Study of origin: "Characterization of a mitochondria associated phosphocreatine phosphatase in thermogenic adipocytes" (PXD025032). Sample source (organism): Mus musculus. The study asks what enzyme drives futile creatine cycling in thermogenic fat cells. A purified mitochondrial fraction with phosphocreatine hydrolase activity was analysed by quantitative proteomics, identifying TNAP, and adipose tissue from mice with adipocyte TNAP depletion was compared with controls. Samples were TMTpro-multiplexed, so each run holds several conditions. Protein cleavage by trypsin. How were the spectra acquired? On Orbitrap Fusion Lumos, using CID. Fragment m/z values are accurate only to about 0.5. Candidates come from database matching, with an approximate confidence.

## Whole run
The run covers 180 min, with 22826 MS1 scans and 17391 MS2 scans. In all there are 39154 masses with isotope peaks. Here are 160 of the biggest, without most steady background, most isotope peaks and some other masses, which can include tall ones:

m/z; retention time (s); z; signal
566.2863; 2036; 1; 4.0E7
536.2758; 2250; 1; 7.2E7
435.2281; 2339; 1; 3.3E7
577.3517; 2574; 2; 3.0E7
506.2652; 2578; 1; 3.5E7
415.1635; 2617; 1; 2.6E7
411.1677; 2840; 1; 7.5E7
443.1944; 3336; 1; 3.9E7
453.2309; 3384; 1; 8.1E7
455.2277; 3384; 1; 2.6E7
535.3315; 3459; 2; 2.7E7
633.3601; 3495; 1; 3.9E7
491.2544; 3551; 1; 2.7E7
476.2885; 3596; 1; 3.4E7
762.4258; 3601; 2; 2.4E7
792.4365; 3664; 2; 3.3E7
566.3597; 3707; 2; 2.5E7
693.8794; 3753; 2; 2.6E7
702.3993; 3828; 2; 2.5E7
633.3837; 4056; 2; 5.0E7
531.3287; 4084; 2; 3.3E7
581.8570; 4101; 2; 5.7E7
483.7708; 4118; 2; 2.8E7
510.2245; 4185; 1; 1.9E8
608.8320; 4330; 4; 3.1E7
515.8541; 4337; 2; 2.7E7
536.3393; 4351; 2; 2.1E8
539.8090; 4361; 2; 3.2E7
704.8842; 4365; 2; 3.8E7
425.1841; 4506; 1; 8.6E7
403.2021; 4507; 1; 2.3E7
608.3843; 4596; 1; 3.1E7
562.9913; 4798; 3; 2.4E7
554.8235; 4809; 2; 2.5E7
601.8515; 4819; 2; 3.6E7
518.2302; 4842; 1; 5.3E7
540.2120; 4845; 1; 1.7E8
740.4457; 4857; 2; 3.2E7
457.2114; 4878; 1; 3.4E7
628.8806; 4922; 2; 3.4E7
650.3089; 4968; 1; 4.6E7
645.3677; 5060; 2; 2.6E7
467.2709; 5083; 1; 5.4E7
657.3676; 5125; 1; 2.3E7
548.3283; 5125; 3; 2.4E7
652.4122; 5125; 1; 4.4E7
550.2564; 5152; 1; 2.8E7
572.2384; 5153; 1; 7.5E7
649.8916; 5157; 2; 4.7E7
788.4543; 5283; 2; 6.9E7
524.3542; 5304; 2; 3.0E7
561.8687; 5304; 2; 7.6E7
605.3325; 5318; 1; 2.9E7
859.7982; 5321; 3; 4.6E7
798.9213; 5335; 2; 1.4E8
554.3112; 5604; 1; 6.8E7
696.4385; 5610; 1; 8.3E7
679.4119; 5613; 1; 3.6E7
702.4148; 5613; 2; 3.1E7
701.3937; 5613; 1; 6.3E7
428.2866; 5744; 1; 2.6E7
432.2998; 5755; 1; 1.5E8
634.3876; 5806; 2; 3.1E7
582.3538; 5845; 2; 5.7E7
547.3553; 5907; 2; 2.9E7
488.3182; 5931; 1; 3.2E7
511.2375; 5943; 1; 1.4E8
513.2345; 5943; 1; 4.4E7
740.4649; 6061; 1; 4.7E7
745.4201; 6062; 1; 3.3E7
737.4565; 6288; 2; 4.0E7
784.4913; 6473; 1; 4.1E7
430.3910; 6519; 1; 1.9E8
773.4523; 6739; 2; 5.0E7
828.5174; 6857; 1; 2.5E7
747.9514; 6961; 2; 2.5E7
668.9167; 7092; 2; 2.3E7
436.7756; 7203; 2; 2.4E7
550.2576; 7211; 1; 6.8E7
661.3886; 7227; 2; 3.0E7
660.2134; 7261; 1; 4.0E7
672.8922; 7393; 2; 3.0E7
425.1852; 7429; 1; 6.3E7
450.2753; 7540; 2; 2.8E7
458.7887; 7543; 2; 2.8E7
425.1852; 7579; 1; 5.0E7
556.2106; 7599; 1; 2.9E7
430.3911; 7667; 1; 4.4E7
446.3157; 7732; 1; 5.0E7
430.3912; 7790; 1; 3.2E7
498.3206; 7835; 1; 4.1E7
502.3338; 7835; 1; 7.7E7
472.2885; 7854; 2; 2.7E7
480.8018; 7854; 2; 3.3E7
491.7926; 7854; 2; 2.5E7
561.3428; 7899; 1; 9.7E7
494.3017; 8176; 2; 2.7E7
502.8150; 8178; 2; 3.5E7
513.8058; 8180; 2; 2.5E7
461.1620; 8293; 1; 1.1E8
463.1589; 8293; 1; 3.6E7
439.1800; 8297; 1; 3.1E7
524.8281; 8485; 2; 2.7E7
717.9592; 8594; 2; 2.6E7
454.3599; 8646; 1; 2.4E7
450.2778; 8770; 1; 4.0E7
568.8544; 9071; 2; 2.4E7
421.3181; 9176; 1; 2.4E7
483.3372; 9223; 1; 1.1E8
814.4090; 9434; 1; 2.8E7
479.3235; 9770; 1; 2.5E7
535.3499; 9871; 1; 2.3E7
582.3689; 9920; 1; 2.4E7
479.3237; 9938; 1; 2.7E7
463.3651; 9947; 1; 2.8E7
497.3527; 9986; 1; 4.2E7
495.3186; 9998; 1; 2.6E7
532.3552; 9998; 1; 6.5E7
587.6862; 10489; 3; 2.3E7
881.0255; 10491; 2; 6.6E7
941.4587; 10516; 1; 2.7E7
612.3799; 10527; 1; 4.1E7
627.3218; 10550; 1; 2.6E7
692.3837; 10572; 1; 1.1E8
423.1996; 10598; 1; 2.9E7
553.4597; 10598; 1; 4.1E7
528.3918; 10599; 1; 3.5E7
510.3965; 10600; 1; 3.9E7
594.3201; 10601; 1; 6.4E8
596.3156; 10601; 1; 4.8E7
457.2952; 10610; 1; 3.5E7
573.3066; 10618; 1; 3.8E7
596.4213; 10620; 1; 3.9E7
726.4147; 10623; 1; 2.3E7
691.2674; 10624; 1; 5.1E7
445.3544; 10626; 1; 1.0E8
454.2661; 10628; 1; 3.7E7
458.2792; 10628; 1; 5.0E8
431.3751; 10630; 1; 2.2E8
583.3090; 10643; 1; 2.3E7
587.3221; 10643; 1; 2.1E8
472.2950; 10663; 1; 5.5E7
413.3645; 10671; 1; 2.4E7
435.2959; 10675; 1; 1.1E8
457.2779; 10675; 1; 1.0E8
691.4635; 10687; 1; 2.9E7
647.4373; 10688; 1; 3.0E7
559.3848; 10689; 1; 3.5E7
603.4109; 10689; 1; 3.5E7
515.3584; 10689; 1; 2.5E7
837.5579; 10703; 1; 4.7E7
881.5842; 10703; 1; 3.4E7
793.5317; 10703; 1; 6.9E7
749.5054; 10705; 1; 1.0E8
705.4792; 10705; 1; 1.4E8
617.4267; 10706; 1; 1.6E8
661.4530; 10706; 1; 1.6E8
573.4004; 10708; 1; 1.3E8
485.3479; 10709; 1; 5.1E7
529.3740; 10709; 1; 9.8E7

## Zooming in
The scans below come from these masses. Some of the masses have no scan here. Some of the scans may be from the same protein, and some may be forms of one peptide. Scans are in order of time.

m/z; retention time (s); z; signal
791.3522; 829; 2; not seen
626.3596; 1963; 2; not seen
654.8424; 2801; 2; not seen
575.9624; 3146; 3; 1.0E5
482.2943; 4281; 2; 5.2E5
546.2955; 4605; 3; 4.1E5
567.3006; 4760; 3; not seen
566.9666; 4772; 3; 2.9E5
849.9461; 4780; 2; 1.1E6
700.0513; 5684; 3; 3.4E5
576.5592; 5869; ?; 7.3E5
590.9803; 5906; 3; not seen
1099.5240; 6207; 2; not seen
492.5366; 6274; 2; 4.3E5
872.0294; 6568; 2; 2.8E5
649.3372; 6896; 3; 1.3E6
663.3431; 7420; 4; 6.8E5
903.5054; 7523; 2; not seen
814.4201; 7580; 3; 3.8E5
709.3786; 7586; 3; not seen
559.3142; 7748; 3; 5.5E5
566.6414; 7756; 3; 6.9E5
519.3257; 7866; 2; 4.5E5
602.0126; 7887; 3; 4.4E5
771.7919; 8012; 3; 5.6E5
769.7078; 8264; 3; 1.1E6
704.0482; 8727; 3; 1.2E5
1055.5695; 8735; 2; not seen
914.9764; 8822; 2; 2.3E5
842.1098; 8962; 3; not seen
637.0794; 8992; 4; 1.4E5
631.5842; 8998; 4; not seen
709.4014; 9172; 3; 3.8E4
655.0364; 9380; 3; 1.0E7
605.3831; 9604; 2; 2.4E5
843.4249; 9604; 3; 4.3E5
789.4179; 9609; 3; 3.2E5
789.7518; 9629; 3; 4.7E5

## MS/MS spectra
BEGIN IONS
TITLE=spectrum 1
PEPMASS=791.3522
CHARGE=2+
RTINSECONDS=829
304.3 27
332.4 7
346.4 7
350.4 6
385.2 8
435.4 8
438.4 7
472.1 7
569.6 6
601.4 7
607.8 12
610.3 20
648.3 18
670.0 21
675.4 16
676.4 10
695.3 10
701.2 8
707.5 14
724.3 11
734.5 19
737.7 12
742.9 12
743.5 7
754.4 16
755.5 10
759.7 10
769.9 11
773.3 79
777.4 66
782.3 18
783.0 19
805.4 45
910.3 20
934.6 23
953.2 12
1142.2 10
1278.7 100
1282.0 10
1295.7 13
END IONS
ID: (tmt)-GQGSMDEGTADER [45%]
Protein: Lysosome membrane protein 2 (Scarb2, O35114), if the peptide is right
Ions assigned: y2 = 304.3, y6 = 648.3, y7 = 777.4, p-18^2+ = 782.3, b6 = 805.4, b7 = 934.6, b11 = 1278.7, y12 = 1295.7

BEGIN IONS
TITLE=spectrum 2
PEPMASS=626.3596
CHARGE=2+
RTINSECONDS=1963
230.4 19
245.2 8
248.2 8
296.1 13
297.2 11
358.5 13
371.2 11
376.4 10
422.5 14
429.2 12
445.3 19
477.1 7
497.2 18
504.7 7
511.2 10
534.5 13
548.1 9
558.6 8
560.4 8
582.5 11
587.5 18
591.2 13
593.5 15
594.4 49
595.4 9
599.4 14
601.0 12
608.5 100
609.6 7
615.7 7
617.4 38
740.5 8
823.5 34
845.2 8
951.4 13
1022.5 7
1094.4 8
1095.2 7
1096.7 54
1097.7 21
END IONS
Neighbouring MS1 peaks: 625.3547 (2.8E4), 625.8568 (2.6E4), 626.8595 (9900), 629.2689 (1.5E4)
ID: (tmt)-AGAMTSQK(tmt) [99%]
Protein: Alkaline phosphatase, tissue-nonspecific isozyme (Alpl, P09242)
Ions assigned: b2 or y1-18 = 358.5, y1 = 376.4, b3 = 429.2, b4 = 560.4, y3 = 591.2, p-18^2+ = 617.4, y5 = 823.5, y7 = 951.4

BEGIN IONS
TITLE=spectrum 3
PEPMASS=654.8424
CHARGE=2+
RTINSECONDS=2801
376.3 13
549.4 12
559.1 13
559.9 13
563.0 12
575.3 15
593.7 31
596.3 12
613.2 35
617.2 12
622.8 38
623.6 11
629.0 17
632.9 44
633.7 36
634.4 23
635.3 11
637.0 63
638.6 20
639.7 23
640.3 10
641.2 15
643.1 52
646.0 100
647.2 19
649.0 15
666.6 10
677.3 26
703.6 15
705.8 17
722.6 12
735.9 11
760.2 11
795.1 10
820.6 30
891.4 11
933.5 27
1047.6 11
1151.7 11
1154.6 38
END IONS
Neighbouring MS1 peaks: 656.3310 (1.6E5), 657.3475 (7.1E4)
ID: (tmt)-MTSGDVLSNR [30%]
Protein: Golgi-resident adenosine 3',5'-bisphosphate 3'-phosphatase (Bpnt2, Q80V26), if the peptide is right
Ions assigned: y3 = 376.3, b3 = 549.4, p-18^2+ = 646.0, y6 = 703.6, b6 = 820.6, b7 = 933.5

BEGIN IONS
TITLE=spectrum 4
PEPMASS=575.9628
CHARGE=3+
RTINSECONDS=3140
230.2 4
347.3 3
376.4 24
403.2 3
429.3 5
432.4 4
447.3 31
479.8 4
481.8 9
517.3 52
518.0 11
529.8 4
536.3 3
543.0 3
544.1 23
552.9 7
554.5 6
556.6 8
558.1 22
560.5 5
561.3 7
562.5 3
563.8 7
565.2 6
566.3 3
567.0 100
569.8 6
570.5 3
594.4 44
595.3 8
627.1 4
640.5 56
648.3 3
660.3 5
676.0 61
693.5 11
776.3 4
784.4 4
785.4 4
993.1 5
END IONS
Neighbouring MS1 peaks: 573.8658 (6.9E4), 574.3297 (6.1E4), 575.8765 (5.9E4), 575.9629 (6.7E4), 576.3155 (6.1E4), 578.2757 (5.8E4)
ID: HETHGGEDVAVFAK(tmt) [99%]
Protein: Alkaline phosphatase, tissue-nonspecific isozyme (Alpl, P09242)
Ions assigned: y4^2+ = 347.3, y1 = 376.4, y2-18 = 429.3, y2 = 447.3, b9^2+ = 481.8, b10^2+ = 517.3, y8^2+ = 554.5, b11-18^2+ = 558.1, b11^2+ = 567.0, y3 = 594.4, y3 isotope = 595.3, b12^2+ = 640.5, b13^2+ = 676.0, y4 = 693.5

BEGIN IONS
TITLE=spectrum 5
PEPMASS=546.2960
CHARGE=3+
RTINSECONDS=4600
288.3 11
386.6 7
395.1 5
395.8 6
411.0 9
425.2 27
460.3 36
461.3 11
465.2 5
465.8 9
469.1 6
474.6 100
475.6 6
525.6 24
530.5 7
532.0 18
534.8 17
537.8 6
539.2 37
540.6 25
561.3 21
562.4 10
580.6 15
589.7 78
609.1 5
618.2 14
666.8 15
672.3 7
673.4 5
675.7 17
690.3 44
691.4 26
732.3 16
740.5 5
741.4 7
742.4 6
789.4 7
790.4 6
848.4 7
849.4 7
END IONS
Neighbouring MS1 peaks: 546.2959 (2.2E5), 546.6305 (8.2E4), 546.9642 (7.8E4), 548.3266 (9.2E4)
ID: K(tmt)LDDFVETGDIR [85%]; or (tmt)-KLDDFVETGDIR [10%]
Same sequence; the site is what is uncertain.
Protein: Lysosome membrane protein 2 (Scarb2, O35114)
Ions assigned (first sequence): y2 = 288.3, y7^2+ = 395.1, b5^2+ = 425.2, y4 = 460.3, y4 isotope = 461.3, b6^2+ = 474.6, b7^2+ = 539.2, p-18^3+ = 540.6, y5 = 561.3, y5 isotope = 562.4, b8^2+ = 589.7, b9^2+ = 618.2, b10-17^2+ or b10-18^2+ = 666.8, y6-18 = 672.3, b10^2+ = 675.7, y6 = 690.3, y6 isotope = 691.4, b11^2+ = 732.3, y7 = 789.4, b5 = 848.4

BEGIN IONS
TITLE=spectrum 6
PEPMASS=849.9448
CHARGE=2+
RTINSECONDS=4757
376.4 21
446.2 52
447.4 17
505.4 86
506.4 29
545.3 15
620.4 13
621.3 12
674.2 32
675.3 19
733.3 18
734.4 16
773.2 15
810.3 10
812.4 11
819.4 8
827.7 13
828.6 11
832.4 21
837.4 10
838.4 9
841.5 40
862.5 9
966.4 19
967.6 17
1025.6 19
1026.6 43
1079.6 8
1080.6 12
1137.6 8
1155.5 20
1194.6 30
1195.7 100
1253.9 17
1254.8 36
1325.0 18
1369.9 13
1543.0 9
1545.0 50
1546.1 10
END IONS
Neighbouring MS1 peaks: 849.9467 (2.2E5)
ID: (tmt)-TDVEYELDEK(tmt) [99%]
Protein: Alkaline phosphatase, tissue-nonspecific isozyme (Alpl, P09242)
Ions assigned: y1 = 376.4, b2 = 446.2, b2 isotope = 447.4, y2 = 505.4, y2 isotope = 506.4, b3 = 545.3, y3 = 620.4, b4 = 674.2, y4 = 733.3, b5-18 = 819.4, b5 = 837.4, y5 = 862.5, b6 = 966.4, y6 = 1025.6, b7 = 1079.6, y7-17 = 1137.6, b8 = 1194.6, y8 = 1253.9

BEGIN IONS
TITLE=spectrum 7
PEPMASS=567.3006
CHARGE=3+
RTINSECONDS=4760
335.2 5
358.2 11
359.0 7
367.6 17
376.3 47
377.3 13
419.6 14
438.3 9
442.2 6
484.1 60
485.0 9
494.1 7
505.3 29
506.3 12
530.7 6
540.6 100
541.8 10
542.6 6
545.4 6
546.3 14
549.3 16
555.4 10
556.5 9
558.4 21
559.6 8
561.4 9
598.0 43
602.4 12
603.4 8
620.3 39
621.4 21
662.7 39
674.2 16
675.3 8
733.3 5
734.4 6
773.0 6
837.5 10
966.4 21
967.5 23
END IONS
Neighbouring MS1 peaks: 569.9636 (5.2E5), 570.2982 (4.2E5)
ID: (tmt)-TDVEYELDEK(tmt) isolated at M+1 [99%]
Protein: Alkaline phosphatase, tissue-nonspecific isozyme (Alpl, P09242)
Ions assigned: y1-18 = 358.2, y1 = 376.3, y1 isotope = 377.3, b6^2+ = 484.1, y2 = 505.3, y2 isotope = 506.3, b7^2+ = 540.6, b3 = 545.4, b8^2+ = 598.0, y3 = 620.3, y3 isotope = 621.4, b9^2+ = 662.7, b4 = 674.2, b4 isotope = 675.3, y4 = 733.3, b5 = 837.5, b6 = 966.4

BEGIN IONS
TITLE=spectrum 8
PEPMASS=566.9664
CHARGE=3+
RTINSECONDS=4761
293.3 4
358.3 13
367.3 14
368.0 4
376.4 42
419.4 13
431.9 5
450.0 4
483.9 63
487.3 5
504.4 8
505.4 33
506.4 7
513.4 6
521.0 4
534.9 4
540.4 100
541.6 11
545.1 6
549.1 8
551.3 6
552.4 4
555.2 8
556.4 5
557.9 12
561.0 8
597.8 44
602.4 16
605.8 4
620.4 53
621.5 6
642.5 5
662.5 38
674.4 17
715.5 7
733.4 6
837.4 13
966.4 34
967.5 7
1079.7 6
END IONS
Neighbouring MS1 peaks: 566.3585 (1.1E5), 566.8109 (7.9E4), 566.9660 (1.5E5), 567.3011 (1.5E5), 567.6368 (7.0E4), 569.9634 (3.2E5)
The same neutral mass as scan 6, in a different charge state and at about the same time. Recurring here: scan 6's b4, b5, b6, b7, y1, y2, y3 and y4.
ID: (tmt)-TDVEYELDEK(tmt) [99%]
Protein: Alkaline phosphatase, tissue-nonspecific isozyme (Alpl, P09242)
Ions assigned: y1-18 = 358.3, y4^2+ = 367.3, y1 = 376.4, b5^2+ = 419.4, y5^2+ = 431.9, b6^2+ = 483.9, y2-18 = 487.3, y6-18^2+ = 504.4, y2 = 505.4, y2 isotope = 506.4, y6^2+ = 513.4, b7^2+ = 540.4, p-18^3+ = 561.0, b8^2+ = 597.8, y3-18 = 602.4, y3 = 620.4, y3 isotope = 621.5, b9^2+ = 662.5, b4 = 674.4, y4-18 = 715.5, y4 = 733.4, b5 = 837.4, b6 = 966.4, b6 isotope = 967.5, b7 = 1079.7

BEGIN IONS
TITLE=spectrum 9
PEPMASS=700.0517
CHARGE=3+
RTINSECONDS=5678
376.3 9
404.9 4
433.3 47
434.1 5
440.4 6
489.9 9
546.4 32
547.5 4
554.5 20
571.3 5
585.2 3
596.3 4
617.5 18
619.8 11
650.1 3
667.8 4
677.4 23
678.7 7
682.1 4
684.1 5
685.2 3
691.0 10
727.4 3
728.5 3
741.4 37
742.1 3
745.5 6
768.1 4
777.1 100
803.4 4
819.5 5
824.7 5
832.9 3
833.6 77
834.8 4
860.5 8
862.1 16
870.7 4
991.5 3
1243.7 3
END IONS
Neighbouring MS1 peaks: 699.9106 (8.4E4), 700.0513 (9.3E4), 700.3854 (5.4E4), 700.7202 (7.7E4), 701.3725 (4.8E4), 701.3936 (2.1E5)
ID: (tmt)-QALHEAVEMDQAIGK(tmt) [99%]
Protein: Alkaline phosphatase, tissue-nonspecific isozyme (Alpl, P09242)
Ions assigned: y1 = 376.3, b5^2+ = 404.9, y2 = 433.3, y2 isotope = 434.1, b6^2+ = 440.4, b7^2+ = 489.9, y3 = 546.4, y3 isotope = 547.5, b8^2+ = 554.5, y4 = 617.5, b9^2+ = 619.8, b10^2+ = 677.4, y5-17 = 728.5, b11^2+ = 741.4, y5 = 745.5, b12^2+ = 777.1, b13^2+ = 833.6, y6 = 860.5, b14^2+ or y14-18^2+ = 862.1, y7 = 991.5

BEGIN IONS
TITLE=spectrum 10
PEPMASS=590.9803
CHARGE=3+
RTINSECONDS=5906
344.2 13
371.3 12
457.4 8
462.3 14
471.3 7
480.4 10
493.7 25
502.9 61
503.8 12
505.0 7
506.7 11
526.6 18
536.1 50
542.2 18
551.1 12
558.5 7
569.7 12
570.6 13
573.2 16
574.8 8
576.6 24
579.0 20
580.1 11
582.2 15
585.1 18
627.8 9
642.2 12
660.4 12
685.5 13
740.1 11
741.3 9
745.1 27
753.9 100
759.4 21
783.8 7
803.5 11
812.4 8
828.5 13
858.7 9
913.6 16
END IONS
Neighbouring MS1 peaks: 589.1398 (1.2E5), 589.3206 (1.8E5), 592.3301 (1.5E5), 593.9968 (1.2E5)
ID: (tmt)-DTLTVVTADHSHVF [99%]
Protein: Alkaline phosphatase, tissue-nonspecific isozyme (Alpl, P09242)
Ions assigned: y6^2+ or y10^3+ = 371.3, y8^2+ = 457.4, b7^2+ = 480.4, b12^3+ = 502.9, y9^2+ or b8-18^2+ = 506.7, b13^3+ = 536.1, b9^2+ = 573.2, p-18^3+ = 585.1, b4 = 660.4, b11^2+ = 685.5, b12-18^2+ = 745.1, b12^2+ = 753.9, b5 = 759.4, b13^2+ = 803.5, y7 = 812.4, b6 = 858.7, y8 = 913.6

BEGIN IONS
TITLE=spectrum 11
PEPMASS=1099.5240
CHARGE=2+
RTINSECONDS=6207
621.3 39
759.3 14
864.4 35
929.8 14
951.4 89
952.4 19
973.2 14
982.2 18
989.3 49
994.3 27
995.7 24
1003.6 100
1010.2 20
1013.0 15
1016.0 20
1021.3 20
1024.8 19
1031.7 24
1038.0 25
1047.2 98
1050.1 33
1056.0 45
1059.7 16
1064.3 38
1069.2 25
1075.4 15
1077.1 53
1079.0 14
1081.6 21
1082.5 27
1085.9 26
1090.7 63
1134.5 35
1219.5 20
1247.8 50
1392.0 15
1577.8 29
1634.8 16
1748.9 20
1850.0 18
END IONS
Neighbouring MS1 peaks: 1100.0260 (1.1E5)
ID: none found

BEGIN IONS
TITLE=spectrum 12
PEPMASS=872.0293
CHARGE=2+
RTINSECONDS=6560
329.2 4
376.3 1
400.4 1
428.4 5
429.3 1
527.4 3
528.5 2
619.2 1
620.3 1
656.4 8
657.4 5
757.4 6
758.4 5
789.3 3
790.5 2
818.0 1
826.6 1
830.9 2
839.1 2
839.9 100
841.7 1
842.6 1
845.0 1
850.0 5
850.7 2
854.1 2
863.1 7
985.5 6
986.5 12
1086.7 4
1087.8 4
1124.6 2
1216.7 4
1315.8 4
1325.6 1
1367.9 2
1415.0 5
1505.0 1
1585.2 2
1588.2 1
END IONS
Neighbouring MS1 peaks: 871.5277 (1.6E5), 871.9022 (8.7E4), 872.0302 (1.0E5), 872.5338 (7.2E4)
ID: (tmt)-VAQFDYGK(tmt)K(tmt) [40%]
Protein: ATPase family AAA domain-containing protein 3A (Atad3a, Q925I1), if the peptide is right
Ions assigned: b1 = 329.2, y1 = 376.3, p-18^2+ = 863.1, y8 = 1415.0

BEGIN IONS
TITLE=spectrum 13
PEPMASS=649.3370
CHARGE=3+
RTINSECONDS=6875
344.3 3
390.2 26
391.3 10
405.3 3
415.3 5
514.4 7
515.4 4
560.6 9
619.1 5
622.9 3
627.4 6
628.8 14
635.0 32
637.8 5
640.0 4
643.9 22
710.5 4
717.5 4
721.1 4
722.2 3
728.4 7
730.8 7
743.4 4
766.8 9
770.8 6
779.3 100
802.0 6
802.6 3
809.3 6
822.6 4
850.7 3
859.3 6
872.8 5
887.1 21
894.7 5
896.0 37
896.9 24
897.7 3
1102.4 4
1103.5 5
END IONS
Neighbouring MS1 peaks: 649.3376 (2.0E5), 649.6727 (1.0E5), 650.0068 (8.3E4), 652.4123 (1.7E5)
ID: (tmt)-NAVITVPAYFNDSQR with a sodium ion in place of a proton (+21.982 Da) (unlocalised) [90%]
Protein: Stress-70 protein, mitochondrial (Hspa9, P38647) (or a close relative)
Ions assigned: b1 = 344.3, y3 = 390.2, y3 isotope = 391.3, b2 = 415.3, b3 = 514.4, y9^2+ = 560.6, b4 = 627.4, b5 = 728.4, y13^2+ = 766.8, b12^2+ = 779.3, y14^2+ = 802.0, b13^2+ = 822.6

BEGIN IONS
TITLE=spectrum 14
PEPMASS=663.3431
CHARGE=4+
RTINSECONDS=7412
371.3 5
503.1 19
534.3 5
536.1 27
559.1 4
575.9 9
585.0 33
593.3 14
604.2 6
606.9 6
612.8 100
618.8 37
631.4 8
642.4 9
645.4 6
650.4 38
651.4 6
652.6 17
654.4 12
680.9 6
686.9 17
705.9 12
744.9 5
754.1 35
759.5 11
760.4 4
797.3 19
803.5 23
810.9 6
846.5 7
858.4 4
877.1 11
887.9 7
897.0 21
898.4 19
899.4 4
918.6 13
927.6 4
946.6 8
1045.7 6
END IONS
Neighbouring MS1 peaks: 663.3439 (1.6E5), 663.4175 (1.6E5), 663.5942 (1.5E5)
Compared with scan 10, the neutral mass is about 879.42 Da heavier. The peaks in common include that scan's b5, b6, b12^2+, b13^2+ and b13^3+. Shifted by that mass, divided by the ion's charge: that scan's y8^2+ to 897.0 (y16^2+ here).
ID: (tmt)-DTLTVVTADHSHVFTFGGYTPR [99%]
Protein: Alkaline phosphatase, tissue-nonspecific isozyme (Alpl, P09242)
Ions assigned: b13^3+ = 536.1, b14^3+ = 585.0, y5 = 593.3, b15^3+ = 618.8, y6 = 650.4, y6 isotope = 651.4, b17^3+ = 686.9, b18^3+ = 705.9, b12^2+ = 754.1, b5 = 759.5, b5 isotope = 760.4, y7 = 797.3, b13^2+ = 803.5, y14^2+ = 810.9, y15^2+ = 846.5, b6 = 858.4, b14^2+ = 877.1, y16-18^2+ = 887.9, y16^2+ = 897.0, y8 = 898.4, y8 isotope = 899.4, b15-18^2+ = 918.6, b15^2+ = 927.6, y17^2+ = 946.6

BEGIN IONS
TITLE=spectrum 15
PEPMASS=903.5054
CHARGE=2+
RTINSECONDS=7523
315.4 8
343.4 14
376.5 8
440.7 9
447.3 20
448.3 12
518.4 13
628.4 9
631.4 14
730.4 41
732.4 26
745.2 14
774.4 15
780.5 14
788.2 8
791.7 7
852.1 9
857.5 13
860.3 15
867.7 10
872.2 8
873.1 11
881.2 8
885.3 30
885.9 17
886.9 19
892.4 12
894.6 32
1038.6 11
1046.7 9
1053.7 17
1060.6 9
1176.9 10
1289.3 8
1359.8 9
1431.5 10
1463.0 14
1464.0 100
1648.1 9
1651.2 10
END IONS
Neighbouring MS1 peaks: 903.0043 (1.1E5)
ID: (tmt)-LPMGMTAENLAAK(tmt) isolated at M+1 [75%]; or (tmt)-LPMGMTAEN(deam)LAAK(tmt) [10%]
A deamidated peptide is hard to tell from a heavier isotope of the unmodified one.
Protein: 3-ketoacyl-CoA thiolase, mitochondrial (Acaa2, Q8BWT1)
Ions assigned (first sequence): a1 = 315.4, b1 = 343.4, y1 = 376.5, y2 = 447.3, y3 = 518.4, b4 = 628.4, y4 = 631.4, y5 = 745.2, y6-17 = 857.5, b6 = 860.3, y8 = 1046.7, b8 = 1060.6

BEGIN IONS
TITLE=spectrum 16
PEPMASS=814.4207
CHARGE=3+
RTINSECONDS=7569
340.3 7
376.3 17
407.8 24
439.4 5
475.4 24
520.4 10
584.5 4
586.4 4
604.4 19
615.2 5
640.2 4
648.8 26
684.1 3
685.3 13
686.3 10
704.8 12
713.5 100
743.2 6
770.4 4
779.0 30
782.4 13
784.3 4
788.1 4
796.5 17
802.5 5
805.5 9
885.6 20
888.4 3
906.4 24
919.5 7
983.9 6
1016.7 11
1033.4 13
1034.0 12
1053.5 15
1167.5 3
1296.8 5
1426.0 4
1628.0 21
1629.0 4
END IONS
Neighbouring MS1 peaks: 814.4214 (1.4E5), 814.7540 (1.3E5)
ID: (tmt)-AANEAGYFNEEMAPIEVK(tmt) [99%]
Protein: 3-ketoacyl-CoA thiolase, mitochondrial (Acaa2, Q8BWT1)
Ions assigned: y1 = 376.3, y5^2+ = 407.8, y2 = 475.4, b9^2+ = 584.5, y3-18 = 586.4, y3 = 604.4, b4 = 615.2, b10^2+ = 648.8, b11-18^2+ or b11-17^2+ = 704.8, b11^2+ = 713.5, b6 = 743.2, b12^2+ = 779.0, y5-18 = 796.5, b13-18^2+ = 805.5, y6 = 885.6, b7-18 = 888.4, b7 = 906.4, b15^2+ = 919.5, b16^2+ = 983.9, y7 = 1016.7, b17^2+ = 1033.4, b8 = 1053.5, b9 = 1167.5, b10 = 1296.8, b13 = 1628.0, b13 isotope = 1629.0

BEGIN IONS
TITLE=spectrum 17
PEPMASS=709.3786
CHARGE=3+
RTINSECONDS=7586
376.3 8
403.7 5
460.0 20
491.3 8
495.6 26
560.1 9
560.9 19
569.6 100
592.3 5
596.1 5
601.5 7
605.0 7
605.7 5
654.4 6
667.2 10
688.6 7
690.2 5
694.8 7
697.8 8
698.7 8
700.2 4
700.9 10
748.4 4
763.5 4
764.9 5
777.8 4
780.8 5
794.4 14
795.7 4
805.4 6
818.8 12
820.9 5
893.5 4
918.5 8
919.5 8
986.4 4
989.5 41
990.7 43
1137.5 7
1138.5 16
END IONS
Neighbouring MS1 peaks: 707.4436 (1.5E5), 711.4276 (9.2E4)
ID: (tmt)-GNSIFGLAPM(ox)VSDTDK(tmt) [99%]
Protein: Alkaline phosphatase, tissue-nonspecific isozyme (Alpl, P09242)
Ions assigned: y1 = 376.3, b7^2+ = 460.0, y2 = 491.3, b8^2+ = 495.6, y8^2+ = 569.6, y3 = 592.3, b4 = 601.5, y9^2+ = 605.0, b11^2+ = 667.2, b5 = 748.4, y12^2+ = 763.5, y5 = 794.4, b6 = 805.4, b14^2+ = 818.8, y6 = 893.5, b7 = 918.5, b8 = 989.5, y8 = 1137.5

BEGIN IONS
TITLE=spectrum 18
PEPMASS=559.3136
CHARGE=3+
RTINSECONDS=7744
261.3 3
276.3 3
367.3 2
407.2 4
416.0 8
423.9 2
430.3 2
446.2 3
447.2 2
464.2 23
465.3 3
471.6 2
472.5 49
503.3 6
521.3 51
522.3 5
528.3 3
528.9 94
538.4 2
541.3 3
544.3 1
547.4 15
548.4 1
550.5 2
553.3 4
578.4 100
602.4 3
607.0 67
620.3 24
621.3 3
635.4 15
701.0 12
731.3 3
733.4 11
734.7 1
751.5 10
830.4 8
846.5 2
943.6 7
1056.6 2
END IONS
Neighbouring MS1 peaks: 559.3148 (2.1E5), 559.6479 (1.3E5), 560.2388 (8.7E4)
ID: (tmt)-SDIGEVILVGGMTR [99%]
Protein: Stress-70 protein, mitochondrial (Hspa9, P38647)
Ions assigned: y5^2+ = 261.3, y2 = 276.3, y3 = 407.2, b6^2+ = 416.0, y8^2+ = 423.9, y4-18 = 446.2, y4 = 464.2, y4 isotope = 465.3, b7^2+ = 472.5, y5-18 = 503.3, y5 = 521.3, y5 isotope = 522.3, b8^2+ = 528.9, p-18^3+ = 553.3, b9^2+ = 578.4, b10^2+ = 607.0, y6 = 620.3, y6 isotope = 621.3, b11^2+ = 635.4, b12^2+ = 701.0, b5 = 731.3, y7 = 733.4, b13^2+ = 751.5, b6 = 830.4, y8 = 846.5, b7 = 943.6, b8 = 1056.6

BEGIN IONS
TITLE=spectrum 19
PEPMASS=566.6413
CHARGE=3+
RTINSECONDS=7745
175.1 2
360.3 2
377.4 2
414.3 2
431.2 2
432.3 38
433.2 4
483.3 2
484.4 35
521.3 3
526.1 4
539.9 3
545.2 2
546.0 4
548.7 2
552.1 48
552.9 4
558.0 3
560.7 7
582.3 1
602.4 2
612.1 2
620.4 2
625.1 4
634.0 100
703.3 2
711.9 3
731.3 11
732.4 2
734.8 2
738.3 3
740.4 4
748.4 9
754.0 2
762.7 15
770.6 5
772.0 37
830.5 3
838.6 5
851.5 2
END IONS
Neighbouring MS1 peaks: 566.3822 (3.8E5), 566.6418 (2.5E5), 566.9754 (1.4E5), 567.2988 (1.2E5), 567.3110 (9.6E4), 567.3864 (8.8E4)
ID: not identified

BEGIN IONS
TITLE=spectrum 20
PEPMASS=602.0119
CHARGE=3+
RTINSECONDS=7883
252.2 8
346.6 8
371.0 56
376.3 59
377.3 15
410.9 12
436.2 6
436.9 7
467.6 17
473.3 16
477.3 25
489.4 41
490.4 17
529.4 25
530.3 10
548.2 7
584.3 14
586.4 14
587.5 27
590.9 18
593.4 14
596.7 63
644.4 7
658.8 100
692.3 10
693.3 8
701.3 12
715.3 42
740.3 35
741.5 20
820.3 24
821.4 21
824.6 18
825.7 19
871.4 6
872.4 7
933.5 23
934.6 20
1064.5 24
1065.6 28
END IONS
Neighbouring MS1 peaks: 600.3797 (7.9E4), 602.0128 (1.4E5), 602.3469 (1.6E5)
ID: (tmt)-DIAYQLMHNIK(tmt) [99%]
Protein: Alkaline phosphatase, tissue-nonspecific isozyme (Alpl, P09242)
Ions assigned: b4^2+ = 346.6, y4^2+ = 371.0, y1 = 376.3, y1 isotope = 377.3, b5^2+ = 410.9, y5^2+ = 436.2, b6^2+ = 467.6, y2 = 489.4, y2 isotope = 490.4, b3 = 529.4, b3 isotope = 530.3, y3-17 = 586.4, b9^2+ = 658.8, b4 = 692.3, b10^2+ = 715.3, y4 = 740.3, y4 isotope = 741.5, b5 = 820.3, y5 = 871.4, b6 = 933.5, b7 = 1064.5

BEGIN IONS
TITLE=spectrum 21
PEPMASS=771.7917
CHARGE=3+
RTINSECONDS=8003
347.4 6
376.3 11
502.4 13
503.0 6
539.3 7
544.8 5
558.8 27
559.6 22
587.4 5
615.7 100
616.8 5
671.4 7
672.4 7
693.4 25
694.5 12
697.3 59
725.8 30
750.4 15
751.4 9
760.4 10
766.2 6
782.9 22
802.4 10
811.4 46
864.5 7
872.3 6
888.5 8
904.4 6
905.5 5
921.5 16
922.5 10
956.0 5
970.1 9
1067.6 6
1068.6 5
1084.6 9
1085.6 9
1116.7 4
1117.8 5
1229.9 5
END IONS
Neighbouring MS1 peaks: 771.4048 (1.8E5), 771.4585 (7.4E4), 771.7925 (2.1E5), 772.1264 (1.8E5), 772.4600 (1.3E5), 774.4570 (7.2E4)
ID: (tmt)-K(tmt)PFTAILYGNGPGYK(tmt) [99%]
Protein: Alkaline phosphatase, tissue-nonspecific isozyme (Alpl, P09242)
Ions assigned: y4^2+ = 347.4, y1 = 376.3, b5^2+ = 502.4, y2 = 539.3, b6^2+ = 558.8, b1 = 587.4, b7^2+ = 615.7, y4 = 693.4, y4 isotope = 694.5, b8^2+ = 697.3, b9^2+ = 725.8, y5 = 750.4, y5 isotope = 751.4, b10^2+ = 782.9, b11-18^2+ or b11-17^2+ = 802.4, b11^2+ = 811.4, y6 = 864.5, y7-17 = 904.4, y7 = 921.5, y7 isotope = 922.5, y8-17 = 1067.6, y8-17 isotope = 1068.6, y8 = 1084.6, b6 = 1116.7, b7 = 1229.9

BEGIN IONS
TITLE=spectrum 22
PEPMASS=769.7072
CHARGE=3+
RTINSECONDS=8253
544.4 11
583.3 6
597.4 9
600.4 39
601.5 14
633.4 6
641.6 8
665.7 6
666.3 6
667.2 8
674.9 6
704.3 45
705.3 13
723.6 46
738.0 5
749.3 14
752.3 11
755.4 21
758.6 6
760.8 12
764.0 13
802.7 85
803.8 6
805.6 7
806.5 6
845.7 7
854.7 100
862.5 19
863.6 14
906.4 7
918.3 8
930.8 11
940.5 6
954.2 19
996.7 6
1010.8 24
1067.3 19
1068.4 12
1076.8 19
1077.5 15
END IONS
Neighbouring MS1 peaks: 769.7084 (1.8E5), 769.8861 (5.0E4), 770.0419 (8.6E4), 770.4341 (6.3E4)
ID: (tmt)-STNGDTFLGGEDFDQALLR and a sodium ion in place of a proton (+21.982 Da), position not fixed by the fragments [40%]
Protein: Stress-70 protein, mitochondrial (Hspa9, P38647), if the peptide is right
Ions assigned: y5-17 = 583.3, y5 = 600.4, y5 isotope = 601.5, b11^2+ = 665.7, b5 = 704.3, b5 isotope = 705.3, b12^2+ = 723.6, y13^2+ = 752.3, p-18^3+ = 764.0, y14^2+ = 802.7, b14^2+ = 854.7, y7 = 862.5, y7 isotope = 863.6, b15^2+ = 918.3, b16^2+ = 954.2, b17^2+ = 1010.8, b18^2+ = 1067.3

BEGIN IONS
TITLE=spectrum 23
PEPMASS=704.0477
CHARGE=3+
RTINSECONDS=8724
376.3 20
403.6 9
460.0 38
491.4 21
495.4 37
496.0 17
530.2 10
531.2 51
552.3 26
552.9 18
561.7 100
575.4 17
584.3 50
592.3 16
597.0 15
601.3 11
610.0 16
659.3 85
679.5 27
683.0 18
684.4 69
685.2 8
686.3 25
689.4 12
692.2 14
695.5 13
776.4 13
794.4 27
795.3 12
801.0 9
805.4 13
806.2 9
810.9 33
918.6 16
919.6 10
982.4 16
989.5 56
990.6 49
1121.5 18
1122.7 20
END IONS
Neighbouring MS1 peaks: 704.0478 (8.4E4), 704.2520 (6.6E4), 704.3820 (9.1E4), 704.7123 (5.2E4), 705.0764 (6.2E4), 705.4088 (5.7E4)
Relative to scan 17, this peptide measures about 15.99 Da lighter. Recurring here: scan 17's b6, b7, b8, b8^2+, y1, y2, y3 and y5. Shifted by that mass, divided by the ion's charge: that scan's b11^2+ to 659.3, b14^2+ to 810.9, y8 to 1121.5, y8^2+ to 561.7, y9^2+ to 597.0.
ID: (tmt)-GNSIFGLAPMVSDTDK(tmt) [99%]
Protein: Alkaline phosphatase, tissue-nonspecific isozyme (Alpl, P09242)
Ions assigned: y1 = 376.3, y2 = 491.4, b8^2+ = 495.4, y8-18^2+ = 552.3, y8^2+ = 561.7, b4-17 = 584.3, y3 = 592.3, y9^2+ = 597.0, b4 = 601.3, b11^2+ = 659.3, y4-18 = 689.4, y5-18 = 776.4, y5 = 794.4, y5 isotope = 795.3, b6 = 805.4, b14^2+ = 810.9, b7 = 918.6, b7 isotope = 919.6, b8 = 989.5, y8 = 1121.5

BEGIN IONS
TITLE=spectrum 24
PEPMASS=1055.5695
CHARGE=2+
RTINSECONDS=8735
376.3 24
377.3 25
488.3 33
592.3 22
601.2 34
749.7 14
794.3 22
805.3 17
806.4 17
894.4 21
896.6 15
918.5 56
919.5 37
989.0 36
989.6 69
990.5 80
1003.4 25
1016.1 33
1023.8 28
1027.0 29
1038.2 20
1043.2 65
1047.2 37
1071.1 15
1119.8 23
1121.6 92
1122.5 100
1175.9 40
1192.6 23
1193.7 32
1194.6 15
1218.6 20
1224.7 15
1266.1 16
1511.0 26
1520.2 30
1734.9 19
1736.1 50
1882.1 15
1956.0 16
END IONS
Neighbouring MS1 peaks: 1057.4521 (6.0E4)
The same neutral mass as scan 23, at another charge and at about the same time. The peaks in common include that scan's b4, b6, b7, b8, y1, y3, y5 and y8.
ID: (tmt)-GNSIFGLAPMVSDTDK(tmt) [99%]
Protein: Alkaline phosphatase, tissue-nonspecific isozyme (Alpl, P09242)
Ions assigned: y1 = 376.3, b3 = 488.3, y3 = 592.3, b4 = 601.2, y5 = 794.3, b6 = 805.3, b7 = 918.5, b7 isotope = 919.5, b8 = 989.6, y8 = 1121.6, y9 = 1192.6, b15 = 1734.9

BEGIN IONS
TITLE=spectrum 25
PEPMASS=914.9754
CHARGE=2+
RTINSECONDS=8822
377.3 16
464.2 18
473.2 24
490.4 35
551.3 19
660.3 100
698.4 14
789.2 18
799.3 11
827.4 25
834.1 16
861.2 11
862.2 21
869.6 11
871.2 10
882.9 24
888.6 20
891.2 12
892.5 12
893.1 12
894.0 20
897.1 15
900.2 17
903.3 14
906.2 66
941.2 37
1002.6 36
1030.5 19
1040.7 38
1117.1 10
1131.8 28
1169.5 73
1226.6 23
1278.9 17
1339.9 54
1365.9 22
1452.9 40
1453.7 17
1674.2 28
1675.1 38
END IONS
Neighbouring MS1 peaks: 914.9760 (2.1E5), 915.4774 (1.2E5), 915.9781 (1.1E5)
ID: (tmt)-FSSFENVEGLPAFR [99%]
Protein: Lysosome membrane protein 2 (Scarb2, O35114)
Ions assigned: b1 = 377.3, b2 = 464.2, y4-17 = 473.2, y4 = 490.4, b3 = 551.3, y6 = 660.3, b4 = 698.4, y7 = 789.2, a5 = 799.3, b5 = 827.4, y8 = 888.6, p-18^2+ = 906.2, b6 = 941.2, y9 = 1002.6, b7 = 1040.7, y10 = 1131.8, b8 = 1169.5, b9 = 1226.6, y11 = 1278.9, b10 = 1339.9, y12 = 1365.9, y13 = 1452.9, y13 isotope = 1453.7

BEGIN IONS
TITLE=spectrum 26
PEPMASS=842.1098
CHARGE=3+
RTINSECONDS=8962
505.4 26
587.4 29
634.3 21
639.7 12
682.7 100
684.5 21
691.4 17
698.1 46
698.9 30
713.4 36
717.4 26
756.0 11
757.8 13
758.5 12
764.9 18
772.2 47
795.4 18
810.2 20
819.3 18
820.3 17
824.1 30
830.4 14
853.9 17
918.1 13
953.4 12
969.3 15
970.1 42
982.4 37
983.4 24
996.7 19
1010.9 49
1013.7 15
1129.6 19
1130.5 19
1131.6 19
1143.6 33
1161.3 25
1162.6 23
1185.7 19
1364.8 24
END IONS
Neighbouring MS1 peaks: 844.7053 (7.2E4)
ID: (tmt)-NGAPIIMSFPHFYQADEK(tmt) isolated at M+1 [80%]; or (tmt)-N(deam)GAPIIMSFPHFYQADEK(tmt) [10%]
Protein: Lysosome membrane protein 2 (Scarb2, O35114)
Ions assigned (first sequence): y2 = 505.4, y9^2+ = 682.7, y4 = 691.4, b11^2+ = 698.1, y10^2+ = 756.0, b6 = 795.4, y5 = 819.3, y6 = 982.4, y6 isotope = 983.4, b8 = 1013.7, y7 = 1129.6

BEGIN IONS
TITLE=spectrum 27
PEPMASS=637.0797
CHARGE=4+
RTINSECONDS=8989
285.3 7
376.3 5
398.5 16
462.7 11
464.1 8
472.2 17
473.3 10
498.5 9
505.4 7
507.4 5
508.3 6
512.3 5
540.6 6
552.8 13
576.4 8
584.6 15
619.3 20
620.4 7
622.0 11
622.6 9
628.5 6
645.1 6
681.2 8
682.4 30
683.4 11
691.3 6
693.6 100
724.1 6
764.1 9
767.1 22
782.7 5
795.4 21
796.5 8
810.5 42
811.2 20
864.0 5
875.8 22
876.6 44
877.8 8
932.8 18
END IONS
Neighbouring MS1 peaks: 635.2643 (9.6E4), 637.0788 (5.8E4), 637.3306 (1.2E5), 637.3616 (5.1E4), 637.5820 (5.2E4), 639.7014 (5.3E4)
ID: no reliable match

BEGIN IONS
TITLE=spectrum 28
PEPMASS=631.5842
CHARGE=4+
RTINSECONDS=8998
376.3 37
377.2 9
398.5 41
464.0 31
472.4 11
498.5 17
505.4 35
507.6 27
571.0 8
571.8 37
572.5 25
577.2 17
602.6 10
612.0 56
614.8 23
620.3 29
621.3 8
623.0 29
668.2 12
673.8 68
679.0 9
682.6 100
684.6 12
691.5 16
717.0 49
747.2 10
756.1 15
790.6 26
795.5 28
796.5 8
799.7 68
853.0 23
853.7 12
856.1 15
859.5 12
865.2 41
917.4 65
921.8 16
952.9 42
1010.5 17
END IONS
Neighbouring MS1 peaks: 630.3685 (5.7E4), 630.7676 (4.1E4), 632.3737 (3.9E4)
ID: (tmt)-NGAPIIMSFPHFYQADEK(tmt) [99%]
Protein: Lysosome membrane protein 2 (Scarb2, O35114)
Ions assigned: y1 = 376.3, y1 isotope = 377.2, b3 = 472.4, y2 = 505.4, b9-18^2+ = 571.8, y12^3+ = 577.2, y13^3+ = 614.8, y3 or b10-18^2+ = 620.3, y9^2+ = 682.6, y4 = 691.5, y10^2+ = 756.1, b6 = 795.5, b6 isotope = 796.5, y11^2+ = 799.7, b13^2+ = 853.0, y12-18^2+ = 856.1, y12^2+ = 865.2, b14^2+ = 917.4, y13^2+ = 921.8, b15^2+ = 952.9

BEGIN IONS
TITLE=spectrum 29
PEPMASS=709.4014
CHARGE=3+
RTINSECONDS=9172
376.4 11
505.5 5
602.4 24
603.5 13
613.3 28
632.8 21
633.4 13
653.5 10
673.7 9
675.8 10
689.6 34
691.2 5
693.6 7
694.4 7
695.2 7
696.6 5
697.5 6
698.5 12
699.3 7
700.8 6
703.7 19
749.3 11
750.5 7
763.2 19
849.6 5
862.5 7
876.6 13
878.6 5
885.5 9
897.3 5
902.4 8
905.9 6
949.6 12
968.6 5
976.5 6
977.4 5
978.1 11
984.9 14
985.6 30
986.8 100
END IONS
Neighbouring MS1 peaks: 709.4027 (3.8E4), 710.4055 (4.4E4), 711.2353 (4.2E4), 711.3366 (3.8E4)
ID: none found

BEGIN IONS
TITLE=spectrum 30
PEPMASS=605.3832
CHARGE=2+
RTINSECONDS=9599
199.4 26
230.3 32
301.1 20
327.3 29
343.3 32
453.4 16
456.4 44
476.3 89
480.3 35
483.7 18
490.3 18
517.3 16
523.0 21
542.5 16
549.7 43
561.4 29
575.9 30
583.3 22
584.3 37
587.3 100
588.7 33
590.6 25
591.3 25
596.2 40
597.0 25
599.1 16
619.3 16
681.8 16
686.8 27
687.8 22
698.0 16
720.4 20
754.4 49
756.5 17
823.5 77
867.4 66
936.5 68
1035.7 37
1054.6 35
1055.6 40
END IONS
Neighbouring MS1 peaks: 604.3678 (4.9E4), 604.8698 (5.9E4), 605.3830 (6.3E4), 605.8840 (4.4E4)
ID: (tmt)-LLYGFLVR [99%]
Protein: Nicastrin (Ncstn, P57716)
Ions assigned: b1 = 343.3, b2 = 456.4, y4-17 = 517.3, y5 = 591.3, p-18^2+ = 596.2, b3 = 619.3, y6 = 754.4, b5 = 823.5, y7 = 867.4, b6 = 936.5, b7 = 1035.7

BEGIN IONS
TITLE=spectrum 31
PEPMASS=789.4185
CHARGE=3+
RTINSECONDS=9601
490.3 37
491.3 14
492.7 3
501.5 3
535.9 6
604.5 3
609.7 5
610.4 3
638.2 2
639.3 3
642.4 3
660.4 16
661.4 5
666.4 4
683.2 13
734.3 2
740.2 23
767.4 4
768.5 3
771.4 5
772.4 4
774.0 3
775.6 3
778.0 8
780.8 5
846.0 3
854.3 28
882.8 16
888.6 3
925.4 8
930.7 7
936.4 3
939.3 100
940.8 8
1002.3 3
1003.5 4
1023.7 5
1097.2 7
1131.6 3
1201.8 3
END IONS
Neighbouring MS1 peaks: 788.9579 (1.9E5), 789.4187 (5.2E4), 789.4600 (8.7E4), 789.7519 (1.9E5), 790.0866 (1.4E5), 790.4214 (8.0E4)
Relative to scan 25, the neutral mass is about 537.30 Da heavier. Shared peaks include that scan's y4, y6, y8 and y10.
ID: (tmt)-SVHITFSSFENVEGLPAFR [99%]
Protein: Lysosome membrane protein 2 (Scarb2, O35114)
Ions assigned: y4 = 490.3, y4 isotope = 491.3, y6-18 = 642.4, y6 = 660.4, y6 isotope = 661.4, b4 = 666.4, b10^2+ or y12^2+ = 683.2, b11^2+ = 740.2, b5 = 767.4, y7-18 = 771.4, b13^2+ = 854.3, b14^2+ = 882.8, y8 = 888.6, b15^2+ = 939.3, y10 = 1131.6

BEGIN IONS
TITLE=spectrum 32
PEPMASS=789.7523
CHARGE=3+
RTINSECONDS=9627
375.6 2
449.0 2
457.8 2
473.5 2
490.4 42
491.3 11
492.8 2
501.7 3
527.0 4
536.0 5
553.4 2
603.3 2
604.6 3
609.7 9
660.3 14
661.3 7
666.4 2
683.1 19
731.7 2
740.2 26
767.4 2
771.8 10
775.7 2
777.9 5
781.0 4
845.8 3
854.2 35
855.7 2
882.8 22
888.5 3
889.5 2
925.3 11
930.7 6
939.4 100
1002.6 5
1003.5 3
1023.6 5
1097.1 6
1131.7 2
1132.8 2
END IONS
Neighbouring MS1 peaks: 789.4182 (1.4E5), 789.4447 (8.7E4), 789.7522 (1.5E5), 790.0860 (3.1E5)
ID: (tmt)-SVHITFSSFENVEGLPAFR isolated at M+1 [70%]; or (tmt)-SVHITFSSFEN(deam)VEGLPAFR [30%]
A deamidated peptide is hard to tell from a heavier isotope of the unmodified one.
Protein: Lysosome membrane protein 2 (Scarb2, O35114)
Ions assigned (first sequence): b6^2+ = 457.8, y4 = 490.4, y4 isotope = 491.3, b3 = 553.4, y5 = 603.3, b9-18^2+ = 609.7, y6 = 660.3, y6 isotope = 661.3, b4 = 666.4, b10^2+ = 683.1, b11^2+ = 740.2, b5 = 767.4, b13^2+ = 854.2, b14^2+ = 882.8, y8 = 888.5, y8 isotope = 889.5, b15^2+ = 939.4, y9 = 1002.6, y9 isotope = 1003.5, y10 = 1131.7

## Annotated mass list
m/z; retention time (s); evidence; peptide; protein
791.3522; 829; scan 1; (tmt)-GQGSMDEGTADER (only a guess); Scarb2, if the peptide is right
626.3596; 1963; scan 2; (tmt)-AGAMTSQK(tmt); Alpl
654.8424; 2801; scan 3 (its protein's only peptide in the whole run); (tmt)-MTSGDVLSNR (only a guess); Bpnt2, if the peptide is right (rests on one peptide)
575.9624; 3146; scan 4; HETHGGEDVAVFAK(tmt); Alpl
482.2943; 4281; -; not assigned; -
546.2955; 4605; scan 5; K(tmt)LDDFVETGDIR (site uncertain); Scarb2
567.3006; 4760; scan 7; (tmt)-TDVEYELDEK(tmt) isolated at M+1; Alpl
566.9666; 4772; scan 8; (tmt)-TDVEYELDEK(tmt); Alpl
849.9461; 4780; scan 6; (tmt)-TDVEYELDEK(tmt); Alpl
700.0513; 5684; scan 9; (tmt)-QALHEAVEMDQAIGK(tmt); Alpl
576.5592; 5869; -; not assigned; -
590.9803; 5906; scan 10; (tmt)-DTLTVVTADHSHVF; Alpl
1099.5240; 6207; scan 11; not assigned; -
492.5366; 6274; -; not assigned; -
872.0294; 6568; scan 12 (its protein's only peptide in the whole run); (tmt)-VAQFDYGK(tmt)K(tmt) (only a guess); Atad3a, if the peptide is right (rests on one peptide)
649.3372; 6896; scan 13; (tmt)-NAVITVPAYFNDSQR and a sodium ion in place of a proton (+21.982 Da), position not fixed by the fragments; Hspa9 (or a close relative)
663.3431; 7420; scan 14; (tmt)-DTLTVVTADHSHVFTFGGYTPR; Alpl
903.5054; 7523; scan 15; (tmt)-LPMGMTAENLAAK(tmt) isolated at M+1 (uncertain); Acaa2
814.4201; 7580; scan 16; (tmt)-AANEAGYFNEEMAPIEVK(tmt); Acaa2
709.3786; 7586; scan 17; (tmt)-GNSIFGLAPM(ox)VSDTDK(tmt); Alpl
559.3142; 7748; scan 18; (tmt)-SDIGEVILVGGMTR; Hspa9
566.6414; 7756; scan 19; not assigned; -
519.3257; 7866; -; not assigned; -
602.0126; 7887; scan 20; (tmt)-DIAYQLMHNIK(tmt); Alpl
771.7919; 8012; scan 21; (tmt)-K(tmt)PFTAILYGNGPGYK(tmt); Alpl
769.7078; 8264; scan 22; (tmt)-STNGDTFLGGEDFDQALLR, carrying a sodium ion in place of a proton (+21.982 Da) at an undetermined site (only a guess); Hspa9, if the peptide is right
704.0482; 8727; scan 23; (tmt)-GNSIFGLAPMVSDTDK(tmt); Alpl
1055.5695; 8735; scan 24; (tmt)-GNSIFGLAPMVSDTDK(tmt); Alpl
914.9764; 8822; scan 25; (tmt)-FSSFENVEGLPAFR; Scarb2
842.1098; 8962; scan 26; (tmt)-NGAPIIMSFPHFYQADEK(tmt) isolated at M+1 (modification uncertain); Scarb2
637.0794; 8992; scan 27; not assigned; -
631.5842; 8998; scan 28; (tmt)-NGAPIIMSFPHFYQADEK(tmt); Scarb2
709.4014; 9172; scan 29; not assigned; -
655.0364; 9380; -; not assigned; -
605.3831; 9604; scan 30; (tmt)-LLYGFLVR; Ncstn
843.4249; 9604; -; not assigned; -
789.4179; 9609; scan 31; (tmt)-SVHITFSSFENVEGLPAFR; Scarb2
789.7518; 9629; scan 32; (tmt)-SVHITFSSFENVEGLPAFR isolated at M+1 (uncertain); Scarb2

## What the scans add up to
- Scans 2, 4, 6, 7, 8, 9, 10, 14, 17, 20, 21, 23 and 24: 9 peptides of Alkaline phosphatase, tissue-nonspecific isozyme (Alpl, P09242). These scans cover residues 203-213, 232-241, 347-422 and 451-464 of its 524 residues.
- Scans 5, 25, 26, 28, 31 and 32: 4 peptides of Lysosome membrane protein 2 (Scarb2, O35114). These scans cover residues 276-294, 331-348 and 391-402 of its 478 residues. Scan 1 may belong here too.
- Scans 13 and 18: 2 peptides of Stress-70 protein, mitochondrial (Hspa9, P38647). These scans cover residues 188-202 and 378-391 of its 679 residues. 1 of the peptides could also come from a close relative. Scan 22 may belong here too.
- Scans 15 and 16: 2 peptides of 3-ketoacyl-CoA thiolase, mitochondrial (Acaa2, Q8BWT1). These scans cover residues 159-171 and 192-209 of its 397 residues.